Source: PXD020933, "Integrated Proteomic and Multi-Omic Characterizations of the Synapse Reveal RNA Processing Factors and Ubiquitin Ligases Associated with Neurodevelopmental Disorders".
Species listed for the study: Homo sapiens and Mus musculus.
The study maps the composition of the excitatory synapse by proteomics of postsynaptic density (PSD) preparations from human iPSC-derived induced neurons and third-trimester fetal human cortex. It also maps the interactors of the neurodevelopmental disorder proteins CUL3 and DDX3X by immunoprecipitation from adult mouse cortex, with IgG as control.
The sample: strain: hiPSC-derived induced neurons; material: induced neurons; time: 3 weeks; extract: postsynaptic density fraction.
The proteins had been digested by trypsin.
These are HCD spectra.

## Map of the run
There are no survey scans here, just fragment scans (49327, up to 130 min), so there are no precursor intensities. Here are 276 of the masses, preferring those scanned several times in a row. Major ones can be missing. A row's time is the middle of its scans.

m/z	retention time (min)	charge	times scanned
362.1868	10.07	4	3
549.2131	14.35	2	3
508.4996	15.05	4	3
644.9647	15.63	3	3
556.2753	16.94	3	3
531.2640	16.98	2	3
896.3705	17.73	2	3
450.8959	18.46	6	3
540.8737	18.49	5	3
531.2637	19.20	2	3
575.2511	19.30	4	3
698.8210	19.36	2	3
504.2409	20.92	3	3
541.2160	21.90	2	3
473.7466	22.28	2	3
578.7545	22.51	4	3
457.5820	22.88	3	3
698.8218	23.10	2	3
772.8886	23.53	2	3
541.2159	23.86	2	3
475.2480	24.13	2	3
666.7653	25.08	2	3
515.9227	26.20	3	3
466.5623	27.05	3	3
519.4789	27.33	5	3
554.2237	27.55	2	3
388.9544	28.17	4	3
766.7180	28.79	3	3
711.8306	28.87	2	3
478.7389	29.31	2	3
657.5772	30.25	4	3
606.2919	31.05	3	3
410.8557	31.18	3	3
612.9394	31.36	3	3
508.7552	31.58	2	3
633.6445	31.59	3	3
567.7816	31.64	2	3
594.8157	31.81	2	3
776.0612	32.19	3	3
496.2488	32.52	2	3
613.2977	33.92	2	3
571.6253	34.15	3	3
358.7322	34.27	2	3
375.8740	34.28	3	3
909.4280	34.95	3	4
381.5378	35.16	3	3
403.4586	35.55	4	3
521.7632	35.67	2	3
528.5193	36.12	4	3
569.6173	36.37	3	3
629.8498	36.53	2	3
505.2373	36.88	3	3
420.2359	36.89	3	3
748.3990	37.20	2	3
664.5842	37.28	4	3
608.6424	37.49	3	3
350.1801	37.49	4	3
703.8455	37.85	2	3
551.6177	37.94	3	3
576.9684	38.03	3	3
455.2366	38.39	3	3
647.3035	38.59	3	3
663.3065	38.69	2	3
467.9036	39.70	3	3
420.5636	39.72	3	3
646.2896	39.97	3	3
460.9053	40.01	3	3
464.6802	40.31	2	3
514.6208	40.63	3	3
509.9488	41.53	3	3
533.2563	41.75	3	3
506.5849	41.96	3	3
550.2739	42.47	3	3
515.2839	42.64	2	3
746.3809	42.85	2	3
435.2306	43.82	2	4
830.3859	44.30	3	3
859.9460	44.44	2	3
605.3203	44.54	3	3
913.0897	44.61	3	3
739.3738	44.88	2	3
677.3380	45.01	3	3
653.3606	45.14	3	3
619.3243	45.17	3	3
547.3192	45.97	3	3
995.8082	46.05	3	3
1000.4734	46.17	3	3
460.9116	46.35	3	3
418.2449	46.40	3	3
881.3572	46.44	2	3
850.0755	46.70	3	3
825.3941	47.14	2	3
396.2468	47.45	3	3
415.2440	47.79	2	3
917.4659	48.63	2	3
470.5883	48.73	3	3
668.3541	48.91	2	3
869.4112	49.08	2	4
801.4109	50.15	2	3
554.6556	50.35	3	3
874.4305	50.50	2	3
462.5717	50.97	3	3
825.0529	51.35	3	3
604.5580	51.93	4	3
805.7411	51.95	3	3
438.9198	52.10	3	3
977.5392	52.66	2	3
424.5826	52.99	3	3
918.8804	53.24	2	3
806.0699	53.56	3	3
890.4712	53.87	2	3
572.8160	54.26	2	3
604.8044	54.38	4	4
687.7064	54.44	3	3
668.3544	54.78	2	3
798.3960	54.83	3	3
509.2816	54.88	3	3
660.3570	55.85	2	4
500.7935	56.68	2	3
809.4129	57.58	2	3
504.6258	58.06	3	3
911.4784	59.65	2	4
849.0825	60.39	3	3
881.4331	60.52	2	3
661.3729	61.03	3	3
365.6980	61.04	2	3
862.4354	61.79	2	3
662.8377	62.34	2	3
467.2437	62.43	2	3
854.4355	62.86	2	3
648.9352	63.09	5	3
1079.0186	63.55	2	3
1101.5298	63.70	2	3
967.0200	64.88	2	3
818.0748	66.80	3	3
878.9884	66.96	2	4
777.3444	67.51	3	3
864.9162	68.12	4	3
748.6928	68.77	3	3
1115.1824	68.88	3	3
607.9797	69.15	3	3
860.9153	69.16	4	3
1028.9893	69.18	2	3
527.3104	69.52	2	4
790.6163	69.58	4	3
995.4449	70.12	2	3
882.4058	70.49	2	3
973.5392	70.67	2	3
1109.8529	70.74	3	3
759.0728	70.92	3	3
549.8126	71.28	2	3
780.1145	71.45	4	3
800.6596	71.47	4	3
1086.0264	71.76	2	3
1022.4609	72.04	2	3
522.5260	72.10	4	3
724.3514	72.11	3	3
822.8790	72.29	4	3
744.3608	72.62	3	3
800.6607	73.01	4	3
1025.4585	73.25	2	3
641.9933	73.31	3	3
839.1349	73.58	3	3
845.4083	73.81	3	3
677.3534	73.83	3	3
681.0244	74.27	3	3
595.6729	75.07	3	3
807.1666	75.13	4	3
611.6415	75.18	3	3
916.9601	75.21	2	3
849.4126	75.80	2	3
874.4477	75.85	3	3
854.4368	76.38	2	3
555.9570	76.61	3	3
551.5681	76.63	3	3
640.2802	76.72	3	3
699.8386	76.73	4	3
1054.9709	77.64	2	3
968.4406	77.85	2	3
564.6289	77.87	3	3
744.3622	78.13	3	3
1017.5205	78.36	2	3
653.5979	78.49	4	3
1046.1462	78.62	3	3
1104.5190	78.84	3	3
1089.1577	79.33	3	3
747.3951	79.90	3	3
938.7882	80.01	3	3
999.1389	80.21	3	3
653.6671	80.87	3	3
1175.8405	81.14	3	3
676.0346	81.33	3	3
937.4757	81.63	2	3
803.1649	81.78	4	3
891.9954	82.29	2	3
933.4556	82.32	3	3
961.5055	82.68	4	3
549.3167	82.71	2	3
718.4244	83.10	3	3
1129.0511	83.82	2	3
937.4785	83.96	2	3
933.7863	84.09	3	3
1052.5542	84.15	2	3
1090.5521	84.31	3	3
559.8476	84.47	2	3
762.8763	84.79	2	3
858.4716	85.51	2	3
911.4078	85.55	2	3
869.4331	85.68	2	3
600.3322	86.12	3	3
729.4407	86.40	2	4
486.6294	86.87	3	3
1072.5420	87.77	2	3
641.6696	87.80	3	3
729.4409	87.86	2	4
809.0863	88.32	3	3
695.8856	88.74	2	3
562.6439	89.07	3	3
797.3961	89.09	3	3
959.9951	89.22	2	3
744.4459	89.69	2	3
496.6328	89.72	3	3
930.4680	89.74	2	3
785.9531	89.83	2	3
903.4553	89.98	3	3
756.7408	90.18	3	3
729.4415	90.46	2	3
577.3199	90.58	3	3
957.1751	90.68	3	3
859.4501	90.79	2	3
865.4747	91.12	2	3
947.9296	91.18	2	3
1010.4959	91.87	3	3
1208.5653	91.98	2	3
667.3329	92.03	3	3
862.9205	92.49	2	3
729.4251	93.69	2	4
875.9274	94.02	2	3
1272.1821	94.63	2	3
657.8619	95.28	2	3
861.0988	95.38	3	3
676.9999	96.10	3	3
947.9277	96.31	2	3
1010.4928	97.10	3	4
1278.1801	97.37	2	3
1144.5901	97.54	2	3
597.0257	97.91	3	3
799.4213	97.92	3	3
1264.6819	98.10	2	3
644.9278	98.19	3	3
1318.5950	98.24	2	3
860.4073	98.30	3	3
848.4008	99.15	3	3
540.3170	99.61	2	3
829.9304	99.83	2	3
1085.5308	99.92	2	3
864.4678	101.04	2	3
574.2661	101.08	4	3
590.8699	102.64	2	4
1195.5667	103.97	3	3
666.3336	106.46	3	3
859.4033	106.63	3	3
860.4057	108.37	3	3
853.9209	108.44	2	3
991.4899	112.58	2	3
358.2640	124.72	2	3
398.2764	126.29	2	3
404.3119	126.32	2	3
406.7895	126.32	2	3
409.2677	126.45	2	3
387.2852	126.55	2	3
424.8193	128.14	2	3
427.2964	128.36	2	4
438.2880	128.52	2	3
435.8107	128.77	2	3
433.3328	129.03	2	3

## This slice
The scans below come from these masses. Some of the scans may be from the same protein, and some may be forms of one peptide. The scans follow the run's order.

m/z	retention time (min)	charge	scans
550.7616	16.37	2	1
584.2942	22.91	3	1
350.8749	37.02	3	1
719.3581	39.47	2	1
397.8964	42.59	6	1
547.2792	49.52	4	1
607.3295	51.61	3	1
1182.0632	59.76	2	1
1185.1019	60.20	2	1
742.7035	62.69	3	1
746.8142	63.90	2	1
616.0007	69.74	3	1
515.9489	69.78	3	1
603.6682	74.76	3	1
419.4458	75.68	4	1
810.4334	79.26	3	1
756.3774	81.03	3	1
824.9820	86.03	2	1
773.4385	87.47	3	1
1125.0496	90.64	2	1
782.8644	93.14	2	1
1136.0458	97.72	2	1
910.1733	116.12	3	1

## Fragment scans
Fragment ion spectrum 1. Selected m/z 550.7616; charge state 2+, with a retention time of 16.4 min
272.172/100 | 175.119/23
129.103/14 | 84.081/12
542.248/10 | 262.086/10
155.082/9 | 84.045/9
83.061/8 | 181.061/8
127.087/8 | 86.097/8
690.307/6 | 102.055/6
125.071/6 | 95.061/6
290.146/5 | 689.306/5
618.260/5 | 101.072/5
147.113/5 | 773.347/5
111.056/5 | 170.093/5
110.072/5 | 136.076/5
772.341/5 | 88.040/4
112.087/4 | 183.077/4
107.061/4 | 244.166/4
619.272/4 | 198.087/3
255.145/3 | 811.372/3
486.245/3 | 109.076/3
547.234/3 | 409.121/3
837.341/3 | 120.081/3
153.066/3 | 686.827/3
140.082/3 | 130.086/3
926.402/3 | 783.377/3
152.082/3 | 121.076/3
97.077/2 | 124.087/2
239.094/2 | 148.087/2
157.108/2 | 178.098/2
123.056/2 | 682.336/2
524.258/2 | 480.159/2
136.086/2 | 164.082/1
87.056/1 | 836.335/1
Peak assignments:
mz,ion
84.05,Imm-E-H2O
88.04,Imm-D
102.06,Imm-E
112.09,Imm-R-NH3
120.08,Imm-F
136.08,Imm-Y
157.11,y(1)-H2O
175.12,y(1)
290.15,y(2)
524.26,b(4)
542.25,prec-NH3++
682.34,b(6)
783.38,a(7)
811.37,b(7)
926.40,b(8)
Sequence: RYFGGTEDR (very likely)
Likely interfering peptide: NM(ox)M(ox)AAC(cam)DPR, 2+, precursor 549.21. Ions: b(2) 262.09, y(2) 272.17, b(3) 409.12, b(4) 480.16, y(4) 547.23, y(6) 689.31, y(7) 836.34

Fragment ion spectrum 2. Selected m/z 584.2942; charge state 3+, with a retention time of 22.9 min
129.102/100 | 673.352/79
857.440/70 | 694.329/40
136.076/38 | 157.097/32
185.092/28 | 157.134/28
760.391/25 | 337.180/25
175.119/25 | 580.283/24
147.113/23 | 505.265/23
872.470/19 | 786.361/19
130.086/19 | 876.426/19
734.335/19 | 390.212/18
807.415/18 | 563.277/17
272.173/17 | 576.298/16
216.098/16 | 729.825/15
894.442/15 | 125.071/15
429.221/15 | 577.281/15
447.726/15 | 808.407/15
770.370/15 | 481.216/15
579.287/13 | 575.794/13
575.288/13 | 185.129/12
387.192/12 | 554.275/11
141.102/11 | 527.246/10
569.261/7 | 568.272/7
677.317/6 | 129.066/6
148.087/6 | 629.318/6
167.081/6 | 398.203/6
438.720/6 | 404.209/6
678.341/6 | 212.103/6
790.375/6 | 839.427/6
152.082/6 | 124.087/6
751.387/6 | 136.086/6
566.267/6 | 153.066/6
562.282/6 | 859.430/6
Peak assignments:
mz,ion
129.10,y(1)-H2O
130.09,y(1)-NH3
147.11,y(1)
157.10,int. SP-CO
167.08,int. SP-H2O
185.09,int. SP
216.10,b(2)
337.18,y(6)++
387.19,y(3)-NH3
398.20,int. PATQ
404.21,y(3)
429.22,y(8)++
438.72,b(8)-H2O++
447.73,b(8)++
481.22,b(4)
505.27,y(4)
527.25,int. PATQE
576.30,y(5)
579.29,b(11)-H2O++
580.28,b(5)
673.35,y(6)
694.33,b(6)
760.39,y(7)
790.38,b(7)-NH3
807.42,b(7)
839.43,y(8)-H2O
857.44,y(8)
876.43,b(8)-H2O
894.44,b(8)
Sequence: SQQHVNLSPSPATQEK (near certain)

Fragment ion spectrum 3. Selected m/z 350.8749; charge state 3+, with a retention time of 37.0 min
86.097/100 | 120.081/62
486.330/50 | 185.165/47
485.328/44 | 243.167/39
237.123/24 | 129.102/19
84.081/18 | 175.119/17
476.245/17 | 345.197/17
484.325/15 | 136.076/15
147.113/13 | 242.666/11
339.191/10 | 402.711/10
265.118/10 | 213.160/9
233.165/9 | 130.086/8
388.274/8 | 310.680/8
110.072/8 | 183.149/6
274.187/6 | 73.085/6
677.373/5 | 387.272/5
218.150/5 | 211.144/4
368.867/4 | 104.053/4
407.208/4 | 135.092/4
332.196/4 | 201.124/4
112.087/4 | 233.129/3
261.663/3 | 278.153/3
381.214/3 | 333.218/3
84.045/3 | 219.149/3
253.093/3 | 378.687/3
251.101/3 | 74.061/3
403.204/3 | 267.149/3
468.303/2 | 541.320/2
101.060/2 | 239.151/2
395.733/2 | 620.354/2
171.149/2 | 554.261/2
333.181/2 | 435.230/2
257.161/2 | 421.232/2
Peak assignments:
mz,ion
84.08,Imm-K-NH3
86.10,Imm-L/I
112.09,Imm-R-NH3
120.08,Imm-F
136.08,Imm-Y
175.12,y(1)
233.17,a(2)
310.68,y(5)++
339.19,y(6)++
345.20,prec-NH3+++
395.73,y(7)++
620.35,y(5)
677.37,y(6)
Sequence: LFLGPYKGR (very likely)

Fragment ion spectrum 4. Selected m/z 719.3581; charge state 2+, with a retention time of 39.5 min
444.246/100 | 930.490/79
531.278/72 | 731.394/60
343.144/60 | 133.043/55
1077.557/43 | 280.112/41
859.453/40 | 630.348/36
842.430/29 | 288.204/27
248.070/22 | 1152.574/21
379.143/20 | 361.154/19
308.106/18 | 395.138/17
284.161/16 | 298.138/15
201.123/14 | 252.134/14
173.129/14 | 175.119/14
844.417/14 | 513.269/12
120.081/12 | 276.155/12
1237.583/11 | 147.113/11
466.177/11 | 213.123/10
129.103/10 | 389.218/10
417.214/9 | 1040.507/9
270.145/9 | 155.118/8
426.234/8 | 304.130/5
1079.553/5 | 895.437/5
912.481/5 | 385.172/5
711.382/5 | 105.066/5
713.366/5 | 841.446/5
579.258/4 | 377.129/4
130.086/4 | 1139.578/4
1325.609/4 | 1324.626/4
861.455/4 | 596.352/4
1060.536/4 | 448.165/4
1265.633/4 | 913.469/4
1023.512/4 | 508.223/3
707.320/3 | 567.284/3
Peak assignments:
mz,ion
120.08,Imm-F
129.10,y(1)-H2O
130.09,y(1)-NH3
133.04,Imm-C(cam)
147.11,y(1)
173.13,a(2)
201.12,b(2)
248.07,int. SC(cam)
276.16,y(2)
280.11,int. C(cam)F-CO
284.16,int. VSP
298.14,int. PAE
308.11,int. C(cam)F
343.14,b(3)-H2O
361.15,b(3)
377.13,int. SC(cam)F-H2O
379.14,int. C(cam)FA
385.17,int. SPAE
395.14,int. SC(cam)F
426.23,y(4)-H2O
444.25,y(4)
466.18,int. SC(cam)FA
508.22,b(4)
513.27,y(5)-H2O
531.28,y(5)
579.26,b(5)
630.35,y(6)
707.32,b(6)
731.39,y(7)
841.45,y(8)-H2O
842.43,y(8)-NH3
859.45,y(8)
912.48,y(9)-H2O
913.47,y(9)-NH3
930.49,y(9)
1060.54,y(10)-NH3
1077.56,y(10)
1237.58,y(11)
1324.63,y(12)
Sequence: LSC(cam)FAQTVSPAEK (near certain)

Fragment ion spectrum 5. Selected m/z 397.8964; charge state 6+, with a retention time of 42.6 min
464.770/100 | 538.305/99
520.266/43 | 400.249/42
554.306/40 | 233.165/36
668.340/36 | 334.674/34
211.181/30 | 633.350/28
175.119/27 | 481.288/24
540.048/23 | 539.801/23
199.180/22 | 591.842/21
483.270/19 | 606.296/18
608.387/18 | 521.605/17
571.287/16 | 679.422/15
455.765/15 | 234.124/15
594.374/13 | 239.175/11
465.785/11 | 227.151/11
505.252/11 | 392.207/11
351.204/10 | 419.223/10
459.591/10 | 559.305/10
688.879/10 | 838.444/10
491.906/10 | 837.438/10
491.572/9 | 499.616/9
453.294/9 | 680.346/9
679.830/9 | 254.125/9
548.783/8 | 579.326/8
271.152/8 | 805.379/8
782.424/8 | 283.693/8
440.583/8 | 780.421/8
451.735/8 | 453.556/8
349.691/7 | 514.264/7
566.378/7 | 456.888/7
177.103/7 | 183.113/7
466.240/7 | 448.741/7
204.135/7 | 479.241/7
Peak assignments:
mz,ion
199.18,a(2)
419.22,y(7)++
479.24,y(8)-NH3++
520.27,y(4)
521.61,y(13)+++
559.31,y(14)+++
566.38,a(5)
594.37,b(5)
633.35,y(5)
780.42,y(6)
837.44,y(7)
838.44,y(14)++
Sequence: LINRPIIVFRGEHGFIGC(cam)RK (very likely)

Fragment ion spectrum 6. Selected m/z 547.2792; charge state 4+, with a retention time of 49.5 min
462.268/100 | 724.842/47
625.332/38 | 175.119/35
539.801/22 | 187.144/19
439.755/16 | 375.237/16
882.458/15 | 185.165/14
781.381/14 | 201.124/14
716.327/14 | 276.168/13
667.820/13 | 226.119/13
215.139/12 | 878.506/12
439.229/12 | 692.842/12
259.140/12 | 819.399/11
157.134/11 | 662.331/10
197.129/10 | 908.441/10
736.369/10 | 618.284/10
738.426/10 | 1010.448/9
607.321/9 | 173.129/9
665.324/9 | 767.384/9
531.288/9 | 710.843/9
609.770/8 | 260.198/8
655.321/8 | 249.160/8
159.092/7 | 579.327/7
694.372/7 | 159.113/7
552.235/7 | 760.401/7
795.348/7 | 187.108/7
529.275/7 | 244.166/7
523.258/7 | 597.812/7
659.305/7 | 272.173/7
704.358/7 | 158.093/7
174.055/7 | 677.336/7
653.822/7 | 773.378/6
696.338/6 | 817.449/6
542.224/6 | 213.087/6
Peak assignments:
mz,ion
158.09,y(1)-NH3
159.09,Imm-W
159.11,int. SV-CO
173.13,int. VT-CO
175.12,y(1)
187.11,int. SV
201.12,int. VT
226.12,int. PQ
259.14,y(2)-NH3
276.17,y(2)
375.24,y(3)
439.23,int. PQVN
462.27,y(4)
531.29,y(9)-H2O++
607.32,y(5)-H2O
609.77,b(10)-NH3++
618.28,b(10)++
625.33,y(5)
655.32,b(5)
659.31,b(11)-NH3++
667.82,b(11)++
716.33,b(12)-NH3++
724.84,b(12)++
781.38,b(13)++
882.46,y(15)-H2O++
1010.45,b(8)
Sequence: W(diox)SVHIAM(ox)HPQVNIYSVTR (likely)

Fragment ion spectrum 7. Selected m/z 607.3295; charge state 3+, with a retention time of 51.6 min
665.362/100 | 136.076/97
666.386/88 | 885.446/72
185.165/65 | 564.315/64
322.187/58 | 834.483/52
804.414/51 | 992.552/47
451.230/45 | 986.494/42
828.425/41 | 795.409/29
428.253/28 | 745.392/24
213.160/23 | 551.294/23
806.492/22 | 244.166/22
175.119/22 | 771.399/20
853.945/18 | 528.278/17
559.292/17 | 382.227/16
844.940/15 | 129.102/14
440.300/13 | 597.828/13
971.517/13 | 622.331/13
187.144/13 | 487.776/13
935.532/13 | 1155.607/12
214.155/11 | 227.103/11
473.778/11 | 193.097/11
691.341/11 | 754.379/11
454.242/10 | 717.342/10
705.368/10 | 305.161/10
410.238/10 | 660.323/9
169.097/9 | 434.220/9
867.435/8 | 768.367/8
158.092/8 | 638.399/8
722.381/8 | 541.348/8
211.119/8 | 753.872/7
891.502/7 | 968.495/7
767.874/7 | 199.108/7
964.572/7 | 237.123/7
Peak assignments:
mz,ion
136.08,Imm-Y
158.09,y(1)-NH3
169.10,int. PA
175.12,y(1)
185.17,a(2)
199.11,int. PE-CO
213.16,b(2)
227.10,int. PE
305.16,y(2)-NH3
322.19,y(2)
382.23,b(7)++
434.22,y(7)-H2O++
440.30,b(4)
451.23,y(3)
454.24,int. ARPE
487.78,b(10)-H2O++
564.32,y(4)
665.36,y(5)
795.41,y(14)-H2O++
804.41,y(14)++
806.49,a(8)
828.43,y(6)
834.48,b(8)
844.94,y(15)-H2O++
853.95,y(15)++
867.44,y(7)-H2O
885.45,y(7)
935.53,b(9)
986.49,y(8)
992.55,b(10)
1155.61,b(11)
Sequence: LVARPEPATGYTLEFR (near certain)

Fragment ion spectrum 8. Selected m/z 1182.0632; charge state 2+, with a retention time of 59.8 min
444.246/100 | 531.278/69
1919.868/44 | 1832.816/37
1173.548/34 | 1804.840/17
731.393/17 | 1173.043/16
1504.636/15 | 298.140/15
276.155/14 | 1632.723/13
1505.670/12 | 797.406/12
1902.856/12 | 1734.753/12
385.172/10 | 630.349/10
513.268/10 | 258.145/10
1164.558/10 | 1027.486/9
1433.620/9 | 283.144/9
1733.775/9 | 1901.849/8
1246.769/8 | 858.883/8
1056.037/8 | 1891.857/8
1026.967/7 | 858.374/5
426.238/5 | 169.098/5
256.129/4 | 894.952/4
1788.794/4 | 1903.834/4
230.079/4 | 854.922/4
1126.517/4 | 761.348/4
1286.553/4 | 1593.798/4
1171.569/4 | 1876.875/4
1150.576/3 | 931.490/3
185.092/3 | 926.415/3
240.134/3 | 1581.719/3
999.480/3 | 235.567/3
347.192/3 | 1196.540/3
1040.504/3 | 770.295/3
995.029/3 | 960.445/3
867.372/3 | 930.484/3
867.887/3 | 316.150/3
Relative to scan 4, the neutral mass is about 925.41 Da heavier. Recurring here: that scan's y(2), y(4), y(5), y(6), y(7) and y(9). Shifted by that mass: that scan's b(2) to 1126.52 (b(10) here), b(3) to 1286.55 (b(11) here), b(4) to 1433.62 (b(12) here), b(5) to 1504.64 (b(13) here), b(6) to 1632.72 (b(14) here).
Peak assignments:
mz,ion
169.10,int. PA
185.09,int. SP
256.13,int. SPA
258.15,y(2)-H2O
276.16,y(2)
283.14,a(2)
298.14,int. PAE
347.19,y(3)
385.17,int. SPAE
426.24,y(4)-H2O
444.25,y(4)
513.27,y(5)-H2O
531.28,y(5)
630.35,y(6)
731.39,y(7)
770.30,b(7)
797.41,y(14)++
854.92,y(15)++
858.37,b(15)-H2O++
858.88,b(15)-NH3++
867.37,b(15)++
926.42,b(8)
930.48,y(9)
960.45,b(17)++
1026.97,y(19)++
1126.52,b(10)
1173.04,prec-H2O++
1173.55,prec-NH3++
1286.55,b(11)
1433.62,b(12)
1504.64,b(13)
1593.80,y(14)
1632.72,b(14)
1733.78,b(15)
1804.84,a(16)
1832.82,b(16)
1891.86,a(17)
1901.85,b(17)-H2O
1902.86,b(17)-NH3
1919.87,b(17)
Sequence: YFGGTEDRLSC(cam)FAQTVSPAEK (very likely)

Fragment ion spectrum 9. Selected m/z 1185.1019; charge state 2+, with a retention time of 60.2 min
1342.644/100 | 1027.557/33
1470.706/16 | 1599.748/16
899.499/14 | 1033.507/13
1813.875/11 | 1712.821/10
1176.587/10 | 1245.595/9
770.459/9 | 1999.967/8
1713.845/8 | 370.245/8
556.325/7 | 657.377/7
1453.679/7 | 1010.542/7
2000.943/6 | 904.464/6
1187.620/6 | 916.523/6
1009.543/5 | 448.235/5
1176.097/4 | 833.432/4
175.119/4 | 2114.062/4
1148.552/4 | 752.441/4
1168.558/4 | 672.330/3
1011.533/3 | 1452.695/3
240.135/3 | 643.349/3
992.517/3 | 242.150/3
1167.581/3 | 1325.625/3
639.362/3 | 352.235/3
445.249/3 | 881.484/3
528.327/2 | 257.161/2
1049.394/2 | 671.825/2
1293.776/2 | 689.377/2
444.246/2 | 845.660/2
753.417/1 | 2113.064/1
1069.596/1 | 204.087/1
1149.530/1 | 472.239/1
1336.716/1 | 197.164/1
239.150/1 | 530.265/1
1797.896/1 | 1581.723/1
Peak assignments:
mz,ion
175.12,y(1)
239.15,b(2)-H2O
240.14,b(2)-NH3
242.15,int. QI
257.16,b(2)
352.24,b(3)-H2O
370.25,b(3)
448.24,y(3)
472.24,int. TLEQ
528.33,a(4)
530.27,int. WTLE
556.33,b(4)
639.36,b(5)-H2O
657.38,b(5)
671.83,y(13)++
689.38,y(6)
752.44,b(6)-H2O
770.46,b(6)
833.43,y(8)
881.48,b(7)-H2O
899.50,b(7)
904.46,y(9)
1009.54,b(8)-H2O
1010.54,b(8)-NH3
1027.56,b(8)
1033.51,y(10)
1148.55,y(11)
1176.10,prec-H2O++
1176.59,prec-NH3++
1245.60,y(12)
1325.63,y(13)-NH3
1342.64,y(13)
1452.70,y(14)-H2O
1453.68,y(14)-NH3
1470.71,y(14)
1581.72,y(15)-H2O
1599.75,y(15)
1712.82,y(16)
1813.88,y(17)
1999.97,y(18)
2113.06,y(19)
Sequence: KQIWTLEQPPDEAGSAAVC(cam)LR (near certain)

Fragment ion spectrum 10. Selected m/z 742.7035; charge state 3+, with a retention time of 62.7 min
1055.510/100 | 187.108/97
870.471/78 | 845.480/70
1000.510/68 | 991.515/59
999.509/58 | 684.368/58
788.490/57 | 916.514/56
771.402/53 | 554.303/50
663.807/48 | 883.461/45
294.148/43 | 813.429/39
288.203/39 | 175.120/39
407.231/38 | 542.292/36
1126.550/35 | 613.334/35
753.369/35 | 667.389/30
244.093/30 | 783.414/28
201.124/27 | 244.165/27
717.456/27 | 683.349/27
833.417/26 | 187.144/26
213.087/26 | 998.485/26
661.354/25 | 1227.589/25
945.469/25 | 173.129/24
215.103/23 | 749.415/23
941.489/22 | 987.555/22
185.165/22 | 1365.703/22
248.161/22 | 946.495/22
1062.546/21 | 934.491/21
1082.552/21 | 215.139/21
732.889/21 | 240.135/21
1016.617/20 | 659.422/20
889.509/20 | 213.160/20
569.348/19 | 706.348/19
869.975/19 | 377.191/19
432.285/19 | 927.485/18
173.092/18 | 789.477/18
Peak assignments:
mz,ion
244.09,int. AGD
294.15,y(2)
407.23,y(3)
542.29,b(5)
554.30,y(4)
613.33,b(6)
663.81,b(14)-NH3++
667.39,y(5)
684.37,b(7)
771.40,b(8)
870.47,b(9)
883.46,y(7)
934.49,y(8)-CH4SO
991.52,y(9)-CH4SO
998.49,y(8)
999.51,b(10)
1000.51,b(10) iso1
1055.51,y(9)
1062.55,y(10)-CH4SO
1082.55,b(11)-H2O
1126.55,y(10)
1227.59,y(11)
Sequence: KN(deam)GQLAASVETAGDSELFLM(ox)K (very likely)

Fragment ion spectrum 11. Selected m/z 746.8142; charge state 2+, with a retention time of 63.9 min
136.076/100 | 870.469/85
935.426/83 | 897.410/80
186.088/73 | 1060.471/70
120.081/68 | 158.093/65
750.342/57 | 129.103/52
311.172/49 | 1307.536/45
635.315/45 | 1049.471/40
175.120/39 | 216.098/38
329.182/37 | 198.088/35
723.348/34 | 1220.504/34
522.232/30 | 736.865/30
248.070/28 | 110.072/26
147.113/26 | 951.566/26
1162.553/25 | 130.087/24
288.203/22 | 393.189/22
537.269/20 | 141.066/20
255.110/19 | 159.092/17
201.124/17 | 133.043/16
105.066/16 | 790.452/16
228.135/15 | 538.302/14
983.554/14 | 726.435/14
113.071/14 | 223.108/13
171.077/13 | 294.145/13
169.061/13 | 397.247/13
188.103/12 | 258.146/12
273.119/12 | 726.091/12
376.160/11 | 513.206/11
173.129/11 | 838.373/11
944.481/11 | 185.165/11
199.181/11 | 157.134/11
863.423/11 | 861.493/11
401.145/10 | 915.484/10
Peak assignments:
mz,ion
120.08,Imm-F
133.04,Imm-C(cam)
136.08,Imm-Y
158.09,a(2)
159.09,Imm-W
169.06,b(2)-NH3
175.12,y(1)
186.09,b(2)
248.07,int. SC(cam)
255.11,b(3)-H2O
273.12,b(3)
376.16,y(2)-NH3
393.19,y(2)
522.23,y(3)
635.32,y(4)
750.34,y(5)
897.41,y(6)
1060.47,y(7)
1220.50,y(8)
1307.54,y(9)
Sequence: NASC(cam)YFDIEW(diox)R (very likely)

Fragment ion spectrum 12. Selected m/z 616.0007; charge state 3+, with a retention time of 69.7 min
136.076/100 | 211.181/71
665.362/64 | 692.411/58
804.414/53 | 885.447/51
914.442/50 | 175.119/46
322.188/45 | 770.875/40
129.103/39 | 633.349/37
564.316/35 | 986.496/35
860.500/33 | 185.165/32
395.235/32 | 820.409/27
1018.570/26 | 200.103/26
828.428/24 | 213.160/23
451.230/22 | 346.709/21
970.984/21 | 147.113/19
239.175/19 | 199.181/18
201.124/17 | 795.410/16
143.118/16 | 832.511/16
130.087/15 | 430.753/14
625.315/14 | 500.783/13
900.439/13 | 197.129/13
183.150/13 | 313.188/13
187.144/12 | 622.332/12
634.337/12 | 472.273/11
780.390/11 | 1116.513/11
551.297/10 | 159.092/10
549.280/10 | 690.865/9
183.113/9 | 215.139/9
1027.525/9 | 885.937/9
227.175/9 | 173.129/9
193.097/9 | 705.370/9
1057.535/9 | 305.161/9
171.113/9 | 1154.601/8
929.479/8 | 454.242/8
Relative to scan 7, the neutral mass is about 26.01 Da heavier. Recurring here: that scan's y(2), y(3), y(4), y(5), y(6), y(7), y(8) and y(14)++. Shifted by that mass, divided by the ion's charge: scan 7's b(2) to 239.18, b(7)++ to 395.24, b(8) to 860.50, b(10) to 1018.57.
Peak assignments:
mz,ion
136.08,Imm-Y
143.12,int. VA-CO
171.11,int. VA
175.12,y(1)
187.14,int. TL-CO
197.13,int. TL-H2O
211.18,a(2)
215.14,int. TL
239.18,b(2)
305.16,y(2)-NH3
322.19,y(2)
346.71,b(6)++
395.24,b(7)++
430.75,b(8)++
451.23,y(3)
454.24,int. ARPE
472.27,b(9)-H2O++
500.78,b(10)-H2O++
564.32,y(4)
665.36,y(5)
692.41,b(6)
795.41,y(14)-H2O++
804.41,y(14)++
828.43,y(6)
860.50,b(8)
885.45,y(7)
986.50,y(8)
1018.57,b(10)
1057.54,y(9)
Sequence: (+26)-LVARPEPATGYTLEFR (very likely)

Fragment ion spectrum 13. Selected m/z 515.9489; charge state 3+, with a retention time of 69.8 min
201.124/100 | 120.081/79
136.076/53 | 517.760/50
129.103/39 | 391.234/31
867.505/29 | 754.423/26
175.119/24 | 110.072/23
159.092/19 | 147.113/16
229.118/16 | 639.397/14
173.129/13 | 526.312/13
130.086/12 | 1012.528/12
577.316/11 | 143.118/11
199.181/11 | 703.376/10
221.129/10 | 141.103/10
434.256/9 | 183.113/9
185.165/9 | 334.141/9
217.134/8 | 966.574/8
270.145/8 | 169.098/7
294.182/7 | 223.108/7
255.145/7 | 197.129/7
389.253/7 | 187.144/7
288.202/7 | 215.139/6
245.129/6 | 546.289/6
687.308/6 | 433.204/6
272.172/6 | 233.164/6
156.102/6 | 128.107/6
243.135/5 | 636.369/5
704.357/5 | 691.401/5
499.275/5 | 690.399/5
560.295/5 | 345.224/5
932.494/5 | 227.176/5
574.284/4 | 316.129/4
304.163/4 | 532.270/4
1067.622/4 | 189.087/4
Peak assignments:
mz,ion
110.07,Imm-H
136.08,Imm-Y
175.12,y(1)
201.12,a(2)
229.12,b(2)
255.15,y(4)-NH3++
288.20,y(2)
389.25,y(3)
434.26,y(7)++
526.31,y(4)
639.40,y(5)
754.42,y(6)
867.51,y(7)
966.57,y(8)
1067.62,y(9)
Sequence: DIYSTVIDIHTLR (near certain)

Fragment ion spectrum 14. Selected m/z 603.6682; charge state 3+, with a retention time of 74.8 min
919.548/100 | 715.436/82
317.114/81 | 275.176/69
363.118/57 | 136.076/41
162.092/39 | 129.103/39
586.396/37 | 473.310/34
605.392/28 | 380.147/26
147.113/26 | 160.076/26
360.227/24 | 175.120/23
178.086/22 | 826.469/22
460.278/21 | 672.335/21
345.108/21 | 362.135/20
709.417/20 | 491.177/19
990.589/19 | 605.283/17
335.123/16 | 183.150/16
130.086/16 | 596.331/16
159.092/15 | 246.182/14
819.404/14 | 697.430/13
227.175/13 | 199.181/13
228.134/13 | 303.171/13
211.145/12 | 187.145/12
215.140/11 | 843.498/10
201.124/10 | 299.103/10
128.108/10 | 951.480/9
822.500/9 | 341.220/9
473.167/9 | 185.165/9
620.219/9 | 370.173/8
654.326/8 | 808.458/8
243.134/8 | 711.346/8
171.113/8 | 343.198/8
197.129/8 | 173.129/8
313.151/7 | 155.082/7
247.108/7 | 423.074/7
Peak assignments:
mz,ion
136.08,Imm-Y
175.12,y(1)
275.18,a(2)
303.17,b(2)
313.15,int. PTN
341.22,int. IIN
370.17,int. GPTN
460.28,y(8)++
596.33,y(5)
654.33,b(6)-H2O
672.34,b(6)
709.42,y(6)
819.40,b(7)
822.50,y(7)
919.55,y(8)
990.59,y(9)
Sequence: (+26)-LYGPTNFAPIINHVAR (very likely)

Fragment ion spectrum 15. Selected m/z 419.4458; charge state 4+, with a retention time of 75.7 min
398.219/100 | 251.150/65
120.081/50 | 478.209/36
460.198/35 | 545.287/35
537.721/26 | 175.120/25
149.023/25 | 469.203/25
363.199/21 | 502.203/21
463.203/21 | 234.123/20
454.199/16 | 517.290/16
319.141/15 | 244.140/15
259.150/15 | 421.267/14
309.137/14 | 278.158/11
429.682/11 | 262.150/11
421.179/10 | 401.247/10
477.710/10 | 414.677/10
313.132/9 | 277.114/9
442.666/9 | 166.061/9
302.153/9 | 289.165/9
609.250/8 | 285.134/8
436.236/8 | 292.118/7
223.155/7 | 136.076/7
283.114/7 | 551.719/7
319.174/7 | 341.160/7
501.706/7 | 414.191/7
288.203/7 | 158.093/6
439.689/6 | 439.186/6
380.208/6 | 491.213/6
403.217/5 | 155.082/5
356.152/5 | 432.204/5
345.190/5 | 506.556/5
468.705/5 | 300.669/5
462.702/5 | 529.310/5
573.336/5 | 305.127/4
Peak assignments:
mz,ion
120.08,Imm-F
305.13,y(5)++
401.25,b(4)
609.25,y(5)
Sequence: SLSLC(cam)NMFLDEM(ox)AK (toss-up)

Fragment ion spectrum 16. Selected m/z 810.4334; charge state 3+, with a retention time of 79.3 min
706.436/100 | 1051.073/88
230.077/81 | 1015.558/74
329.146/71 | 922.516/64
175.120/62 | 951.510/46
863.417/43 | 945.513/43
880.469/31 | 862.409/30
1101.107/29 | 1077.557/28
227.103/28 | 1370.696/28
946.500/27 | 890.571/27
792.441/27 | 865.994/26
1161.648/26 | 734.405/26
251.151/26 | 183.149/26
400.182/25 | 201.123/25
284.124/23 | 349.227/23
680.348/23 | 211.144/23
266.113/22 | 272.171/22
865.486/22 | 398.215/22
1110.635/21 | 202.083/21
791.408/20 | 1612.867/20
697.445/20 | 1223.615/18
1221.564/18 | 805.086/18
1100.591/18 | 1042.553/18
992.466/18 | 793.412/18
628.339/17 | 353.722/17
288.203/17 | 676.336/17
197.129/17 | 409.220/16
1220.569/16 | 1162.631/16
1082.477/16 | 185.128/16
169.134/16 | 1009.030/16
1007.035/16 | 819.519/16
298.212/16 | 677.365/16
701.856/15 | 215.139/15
Peak assignments:
mz,ion
175.12,y(1)
202.08,a(2)
230.08,b(2)
329.15,b(3)
349.23,y(6)++
400.18,b(4)
697.45,y(6)
865.49,y(15)++
865.99,y(15)++ iso1
922.52,y(16)++
1007.04,y(17)-NH3++
1015.56,y(17)++
1042.55,y(18)-NH3++
1051.07,y(18)++
1100.59,y(19)++
Sequence: NDVAWNFEKFLVGPDGVPLRR (very likely)

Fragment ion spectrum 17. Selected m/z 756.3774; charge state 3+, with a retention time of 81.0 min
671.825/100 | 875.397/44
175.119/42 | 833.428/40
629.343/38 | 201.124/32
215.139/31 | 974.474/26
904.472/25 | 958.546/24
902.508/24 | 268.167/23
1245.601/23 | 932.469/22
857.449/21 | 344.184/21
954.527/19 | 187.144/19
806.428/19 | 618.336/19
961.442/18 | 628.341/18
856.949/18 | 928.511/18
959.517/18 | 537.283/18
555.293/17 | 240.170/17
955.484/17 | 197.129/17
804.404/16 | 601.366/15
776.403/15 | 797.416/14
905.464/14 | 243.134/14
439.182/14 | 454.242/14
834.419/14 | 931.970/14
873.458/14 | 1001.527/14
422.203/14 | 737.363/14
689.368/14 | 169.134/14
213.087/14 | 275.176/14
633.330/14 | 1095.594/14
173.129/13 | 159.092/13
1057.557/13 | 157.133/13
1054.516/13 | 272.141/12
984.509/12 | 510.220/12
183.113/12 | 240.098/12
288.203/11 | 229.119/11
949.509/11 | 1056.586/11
Compared with scan 9, the neutral mass is about 102.08 Da lighter. Shared peaks include scan 9's y(1), y(6), y(8), y(9), y(12) and y(13)++. Moved by the same mass: that scan's b(3) to 268.17 (b(2) here), b(4) to 454.24 (b(3) here), b(5) to 555.29 (b(4) here), b(7) to 797.42 (b(6) here).
Peak assignments:
mz,ion
159.09,Imm-W
175.12,y(1)
240.17,a(2)
268.17,b(2)
288.20,y(2)
344.18,int. TLE
439.18,int. PPDE
454.24,b(3)
510.22,int. PPDEA
537.28,b(4)-H2O
555.29,b(4)
618.34,y(5)
671.83,y(13)++
689.37,y(6)
776.40,y(7)
797.42,b(6)
833.43,y(8)
904.47,y(9)
1245.60,y(12)
Sequence: (+26)-QIWTLEQPPDEAGSAAVC(cam)LR (very likely)

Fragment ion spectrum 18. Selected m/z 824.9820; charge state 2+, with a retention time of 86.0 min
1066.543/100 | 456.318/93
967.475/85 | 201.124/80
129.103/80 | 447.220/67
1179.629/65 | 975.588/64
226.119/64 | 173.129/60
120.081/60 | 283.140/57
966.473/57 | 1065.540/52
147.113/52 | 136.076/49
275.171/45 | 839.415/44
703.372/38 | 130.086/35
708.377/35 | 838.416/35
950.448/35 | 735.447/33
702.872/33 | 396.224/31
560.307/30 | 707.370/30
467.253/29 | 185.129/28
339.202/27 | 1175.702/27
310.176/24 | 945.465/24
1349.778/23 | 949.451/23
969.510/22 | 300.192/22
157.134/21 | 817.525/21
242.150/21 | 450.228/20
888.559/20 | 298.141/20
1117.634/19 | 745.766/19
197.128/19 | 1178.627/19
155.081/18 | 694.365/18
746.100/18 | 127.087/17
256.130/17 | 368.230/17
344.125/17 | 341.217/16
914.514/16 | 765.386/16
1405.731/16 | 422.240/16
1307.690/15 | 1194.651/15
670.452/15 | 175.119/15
Peak assignments:
mz,ion
120.08,Imm-F
129.10,y(1)-H2O
130.09,y(1)-NH3
147.11,y(1)
173.13,a(2)
201.12,b(2)
300.19,b(3)
456.32,y(4)
670.45,y(6)
817.53,y(7)
888.56,y(8)
975.59,y(9)
1175.70,y(11)
1349.78,y(13)
Sequence: SIVSSSISAFTLPVIK (near certain)

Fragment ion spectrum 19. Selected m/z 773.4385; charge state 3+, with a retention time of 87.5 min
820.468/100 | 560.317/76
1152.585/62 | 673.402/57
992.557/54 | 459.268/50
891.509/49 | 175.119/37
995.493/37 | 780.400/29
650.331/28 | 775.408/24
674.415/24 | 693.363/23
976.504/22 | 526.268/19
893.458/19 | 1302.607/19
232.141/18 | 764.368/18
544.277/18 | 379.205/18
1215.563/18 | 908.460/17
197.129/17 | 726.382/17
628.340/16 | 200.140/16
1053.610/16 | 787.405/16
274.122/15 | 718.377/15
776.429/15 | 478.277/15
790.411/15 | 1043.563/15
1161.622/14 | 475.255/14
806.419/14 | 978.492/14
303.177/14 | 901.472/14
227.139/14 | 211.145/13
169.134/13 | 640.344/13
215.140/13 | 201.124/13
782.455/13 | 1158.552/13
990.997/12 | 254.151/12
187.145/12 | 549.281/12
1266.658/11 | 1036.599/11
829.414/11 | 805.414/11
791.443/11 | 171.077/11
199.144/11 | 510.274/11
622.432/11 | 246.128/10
Peak assignments:
mz,ion
175.12,y(1)
187.15,int. TL-CO
197.13,b(4)-NH3++
200.14,int. AK
215.14,int. TL
246.13,int. LC(cam)-CO
274.12,int. LC(cam)
459.27,y(4)
560.32,y(5)
622.43,b(6)
673.40,y(6)
782.46,b(7)
820.47,y(7)
891.51,y(8)
992.56,y(9)
1036.60,b(10)-NH3
1053.61,b(10)
1152.59,y(10)
Sequence: LAKPVLC(cam)LGTLC(cam)TAFLTGLNR (very likely)

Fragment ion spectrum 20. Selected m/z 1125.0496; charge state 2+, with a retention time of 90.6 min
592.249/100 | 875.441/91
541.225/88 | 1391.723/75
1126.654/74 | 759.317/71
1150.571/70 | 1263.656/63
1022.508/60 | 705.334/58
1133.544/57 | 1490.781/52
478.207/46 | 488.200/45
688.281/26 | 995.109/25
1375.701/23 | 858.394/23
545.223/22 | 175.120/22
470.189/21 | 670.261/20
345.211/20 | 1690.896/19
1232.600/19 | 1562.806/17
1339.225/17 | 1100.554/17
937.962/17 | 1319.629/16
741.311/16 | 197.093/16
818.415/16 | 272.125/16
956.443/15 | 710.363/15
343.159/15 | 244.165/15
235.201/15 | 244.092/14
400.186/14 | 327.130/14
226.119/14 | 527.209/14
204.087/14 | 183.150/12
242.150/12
Peak assignments:
mz,ion
242.15,int. QI
272.13,int. AEA
478.21,y(4)
488.20,b(5)
592.25,y(5)
688.28,b(7)
705.33,y(6)
741.31,b(8)-H2O
759.32,b(8)
818.42,y(7)
858.39,b(9)
875.44,y(8)
1022.51,y(9)
1133.54,y(10)-NH3
1150.57,y(10)
1263.66,y(11)
1391.72,y(12)
1490.78,y(13)
Sequence: (carb)-TANGTAEAVQIQFGLINC(cam)GNK (toss-up)

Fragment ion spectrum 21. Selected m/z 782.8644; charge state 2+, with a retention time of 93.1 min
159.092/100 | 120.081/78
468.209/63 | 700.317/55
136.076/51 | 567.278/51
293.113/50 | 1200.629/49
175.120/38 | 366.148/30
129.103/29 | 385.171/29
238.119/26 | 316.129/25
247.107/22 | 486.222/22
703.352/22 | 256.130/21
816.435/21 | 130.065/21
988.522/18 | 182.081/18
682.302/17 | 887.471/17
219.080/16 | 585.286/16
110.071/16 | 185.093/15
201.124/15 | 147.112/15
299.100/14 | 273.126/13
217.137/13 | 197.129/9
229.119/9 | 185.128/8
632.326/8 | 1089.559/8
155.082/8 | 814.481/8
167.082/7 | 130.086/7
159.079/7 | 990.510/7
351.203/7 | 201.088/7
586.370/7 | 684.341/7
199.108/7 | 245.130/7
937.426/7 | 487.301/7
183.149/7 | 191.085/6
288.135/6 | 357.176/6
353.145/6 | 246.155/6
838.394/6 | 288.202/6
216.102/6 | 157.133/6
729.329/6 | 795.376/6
Peak assignments:
mz,ion
136.08,Imm-Y
159.09,Imm-W
167.08,b(2)-H2O
182.08,y(1)
185.09,b(2)
201.09,int. AE
201.12,int. TV
238.12,b(3)-H2O
256.13,b(3)
288.14,int. WE-CO
293.11,y(2)-H2O
316.13,int. WE
357.18,a(4)
385.17,b(4)
468.21,b(5)-H2O
486.22,b(5)
567.28,b(6)-H2O
585.29,b(6)
682.30,b(7)-H2O
684.34,int. PASLWE
700.32,b(7)
937.43,b(10)-H2O
Sequence: (+26)-ASAETVDPASLWEY (very likely)

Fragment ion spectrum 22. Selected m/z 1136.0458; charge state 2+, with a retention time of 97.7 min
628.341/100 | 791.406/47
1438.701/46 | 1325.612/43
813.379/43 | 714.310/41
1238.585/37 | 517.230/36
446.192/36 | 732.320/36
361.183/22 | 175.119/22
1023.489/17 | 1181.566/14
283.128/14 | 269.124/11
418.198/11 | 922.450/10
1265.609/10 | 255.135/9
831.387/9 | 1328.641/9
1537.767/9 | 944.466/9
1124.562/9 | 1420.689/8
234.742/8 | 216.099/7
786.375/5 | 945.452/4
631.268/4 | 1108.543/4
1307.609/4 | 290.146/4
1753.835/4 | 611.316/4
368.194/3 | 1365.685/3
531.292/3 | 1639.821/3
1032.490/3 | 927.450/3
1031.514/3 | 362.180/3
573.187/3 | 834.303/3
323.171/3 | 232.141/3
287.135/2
Peak assignments: nothing assigned
Sequence: no peptide assigned

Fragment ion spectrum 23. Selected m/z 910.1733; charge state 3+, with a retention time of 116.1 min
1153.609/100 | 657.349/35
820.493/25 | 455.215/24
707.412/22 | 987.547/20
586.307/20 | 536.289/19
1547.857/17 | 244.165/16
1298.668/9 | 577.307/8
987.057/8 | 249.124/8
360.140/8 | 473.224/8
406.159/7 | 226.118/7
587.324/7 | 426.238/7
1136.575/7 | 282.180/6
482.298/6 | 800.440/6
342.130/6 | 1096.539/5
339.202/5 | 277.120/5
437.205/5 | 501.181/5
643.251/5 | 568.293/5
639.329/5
Peak assignments:
mz,ion
226.12,int. PGA
282.18,int. PLA
339.20,int. PGAL
342.13,b(3)-H2O
360.14,b(3)
426.24,int. PGALS
455.22,b(4)-H2O
473.22,b(4)
568.29,b(5)-H2O
577.31,y(14)++
586.31,b(5)
587.32,y(7)
639.33,b(6)-H2O
657.35,b(6)
800.44,y(10)
987.06,y(23)++
1136.58,y(14)-NH3
1153.61,y(14)
1547.86,y(18)
Sequence: (ac)-ETSLLAVPGALSPLAIPNAAAAAAAAAAGR (toss-up)

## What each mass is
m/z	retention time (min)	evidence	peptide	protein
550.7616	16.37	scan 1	RYFGGTEDR	FSCN1
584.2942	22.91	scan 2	SQQHVNLSPSPATQEK	TMEM200A
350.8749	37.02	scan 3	LFLGPYKGR	OGA
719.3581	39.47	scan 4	LSC(cam)FAQTVSPAEK	FSCN1
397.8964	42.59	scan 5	LINRPIIVFRGEHGFIGC(cam)RK	FSCN1
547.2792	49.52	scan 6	W(diox)SVHIAM(ox)HPQVNIYSVTR (uncertain)	FSCN1, if the peptide is right
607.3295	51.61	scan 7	LVARPEPATGYTLEFR	FSCN1
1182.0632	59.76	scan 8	YFGGTEDRLSC(cam)FAQTVSPAEK	FSCN1
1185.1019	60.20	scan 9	KQIWTLEQPPDEAGSAAVC(cam)LR	FSCN1
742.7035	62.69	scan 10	KN(deam)GQLAASVETAGDSELFLM(ox)K	FSCN1
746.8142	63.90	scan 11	NASC(cam)YFDIEW(diox)R	FSCN1
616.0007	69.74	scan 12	(+26)-LVARPEPATGYTLEFR	FSCN1
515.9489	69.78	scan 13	DIYSTVIDIHTLR	TMEM200A
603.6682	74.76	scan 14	(+26)-LYGPTNFAPIINHVAR	CPNE1
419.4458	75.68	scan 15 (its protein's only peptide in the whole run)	SLSLC(cam)NMFLDEM(ox)AK (uncertain)	NCKAP1, if the peptide is right (rests on one peptide)
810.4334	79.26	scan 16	NDVAWNFEKFLVGPDGVPLRR	GPX1
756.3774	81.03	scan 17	(+26)-QIWTLEQPPDEAGSAAVC(cam)LR	FSCN1
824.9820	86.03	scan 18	SIVSSSISAFTLPVIK	TMEM200A
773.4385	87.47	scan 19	LAKPVLC(cam)LGTLC(cam)TAFLTGLNR	PLPPR1
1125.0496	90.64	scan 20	(carb)-TANGTAEAVQIQFGLINC(cam)GNK (uncertain)	FSCN1, if the peptide is right
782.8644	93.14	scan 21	(+26)-ASAETVDPASLWEY	FSCN1
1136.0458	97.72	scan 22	unassigned	-
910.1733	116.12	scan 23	(ac)-ETSLLAVPGALSPLAIPNAAAAAAAAAAGR (only a guess)	PTBP2, if the peptide is right

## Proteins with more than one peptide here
- Scans 1, 4, 5, 7, 8, 9, 10, 11, 12, 17 and 21: 10 peptides of Fascin (FSCN1, Q16658). These scans cover residues 43-63, 110-131, 202-217, 331-341, 359-399 and 480-493 of its 493 residues. Scans 6 and 20 may belong here too.
- Scans 2, 13 and 18: 3 peptides of Transmembrane protein 200A (TMEM200A, Q86VY9). These scans cover residues 22-37, 162-174 and 279-294 of its 491 residues.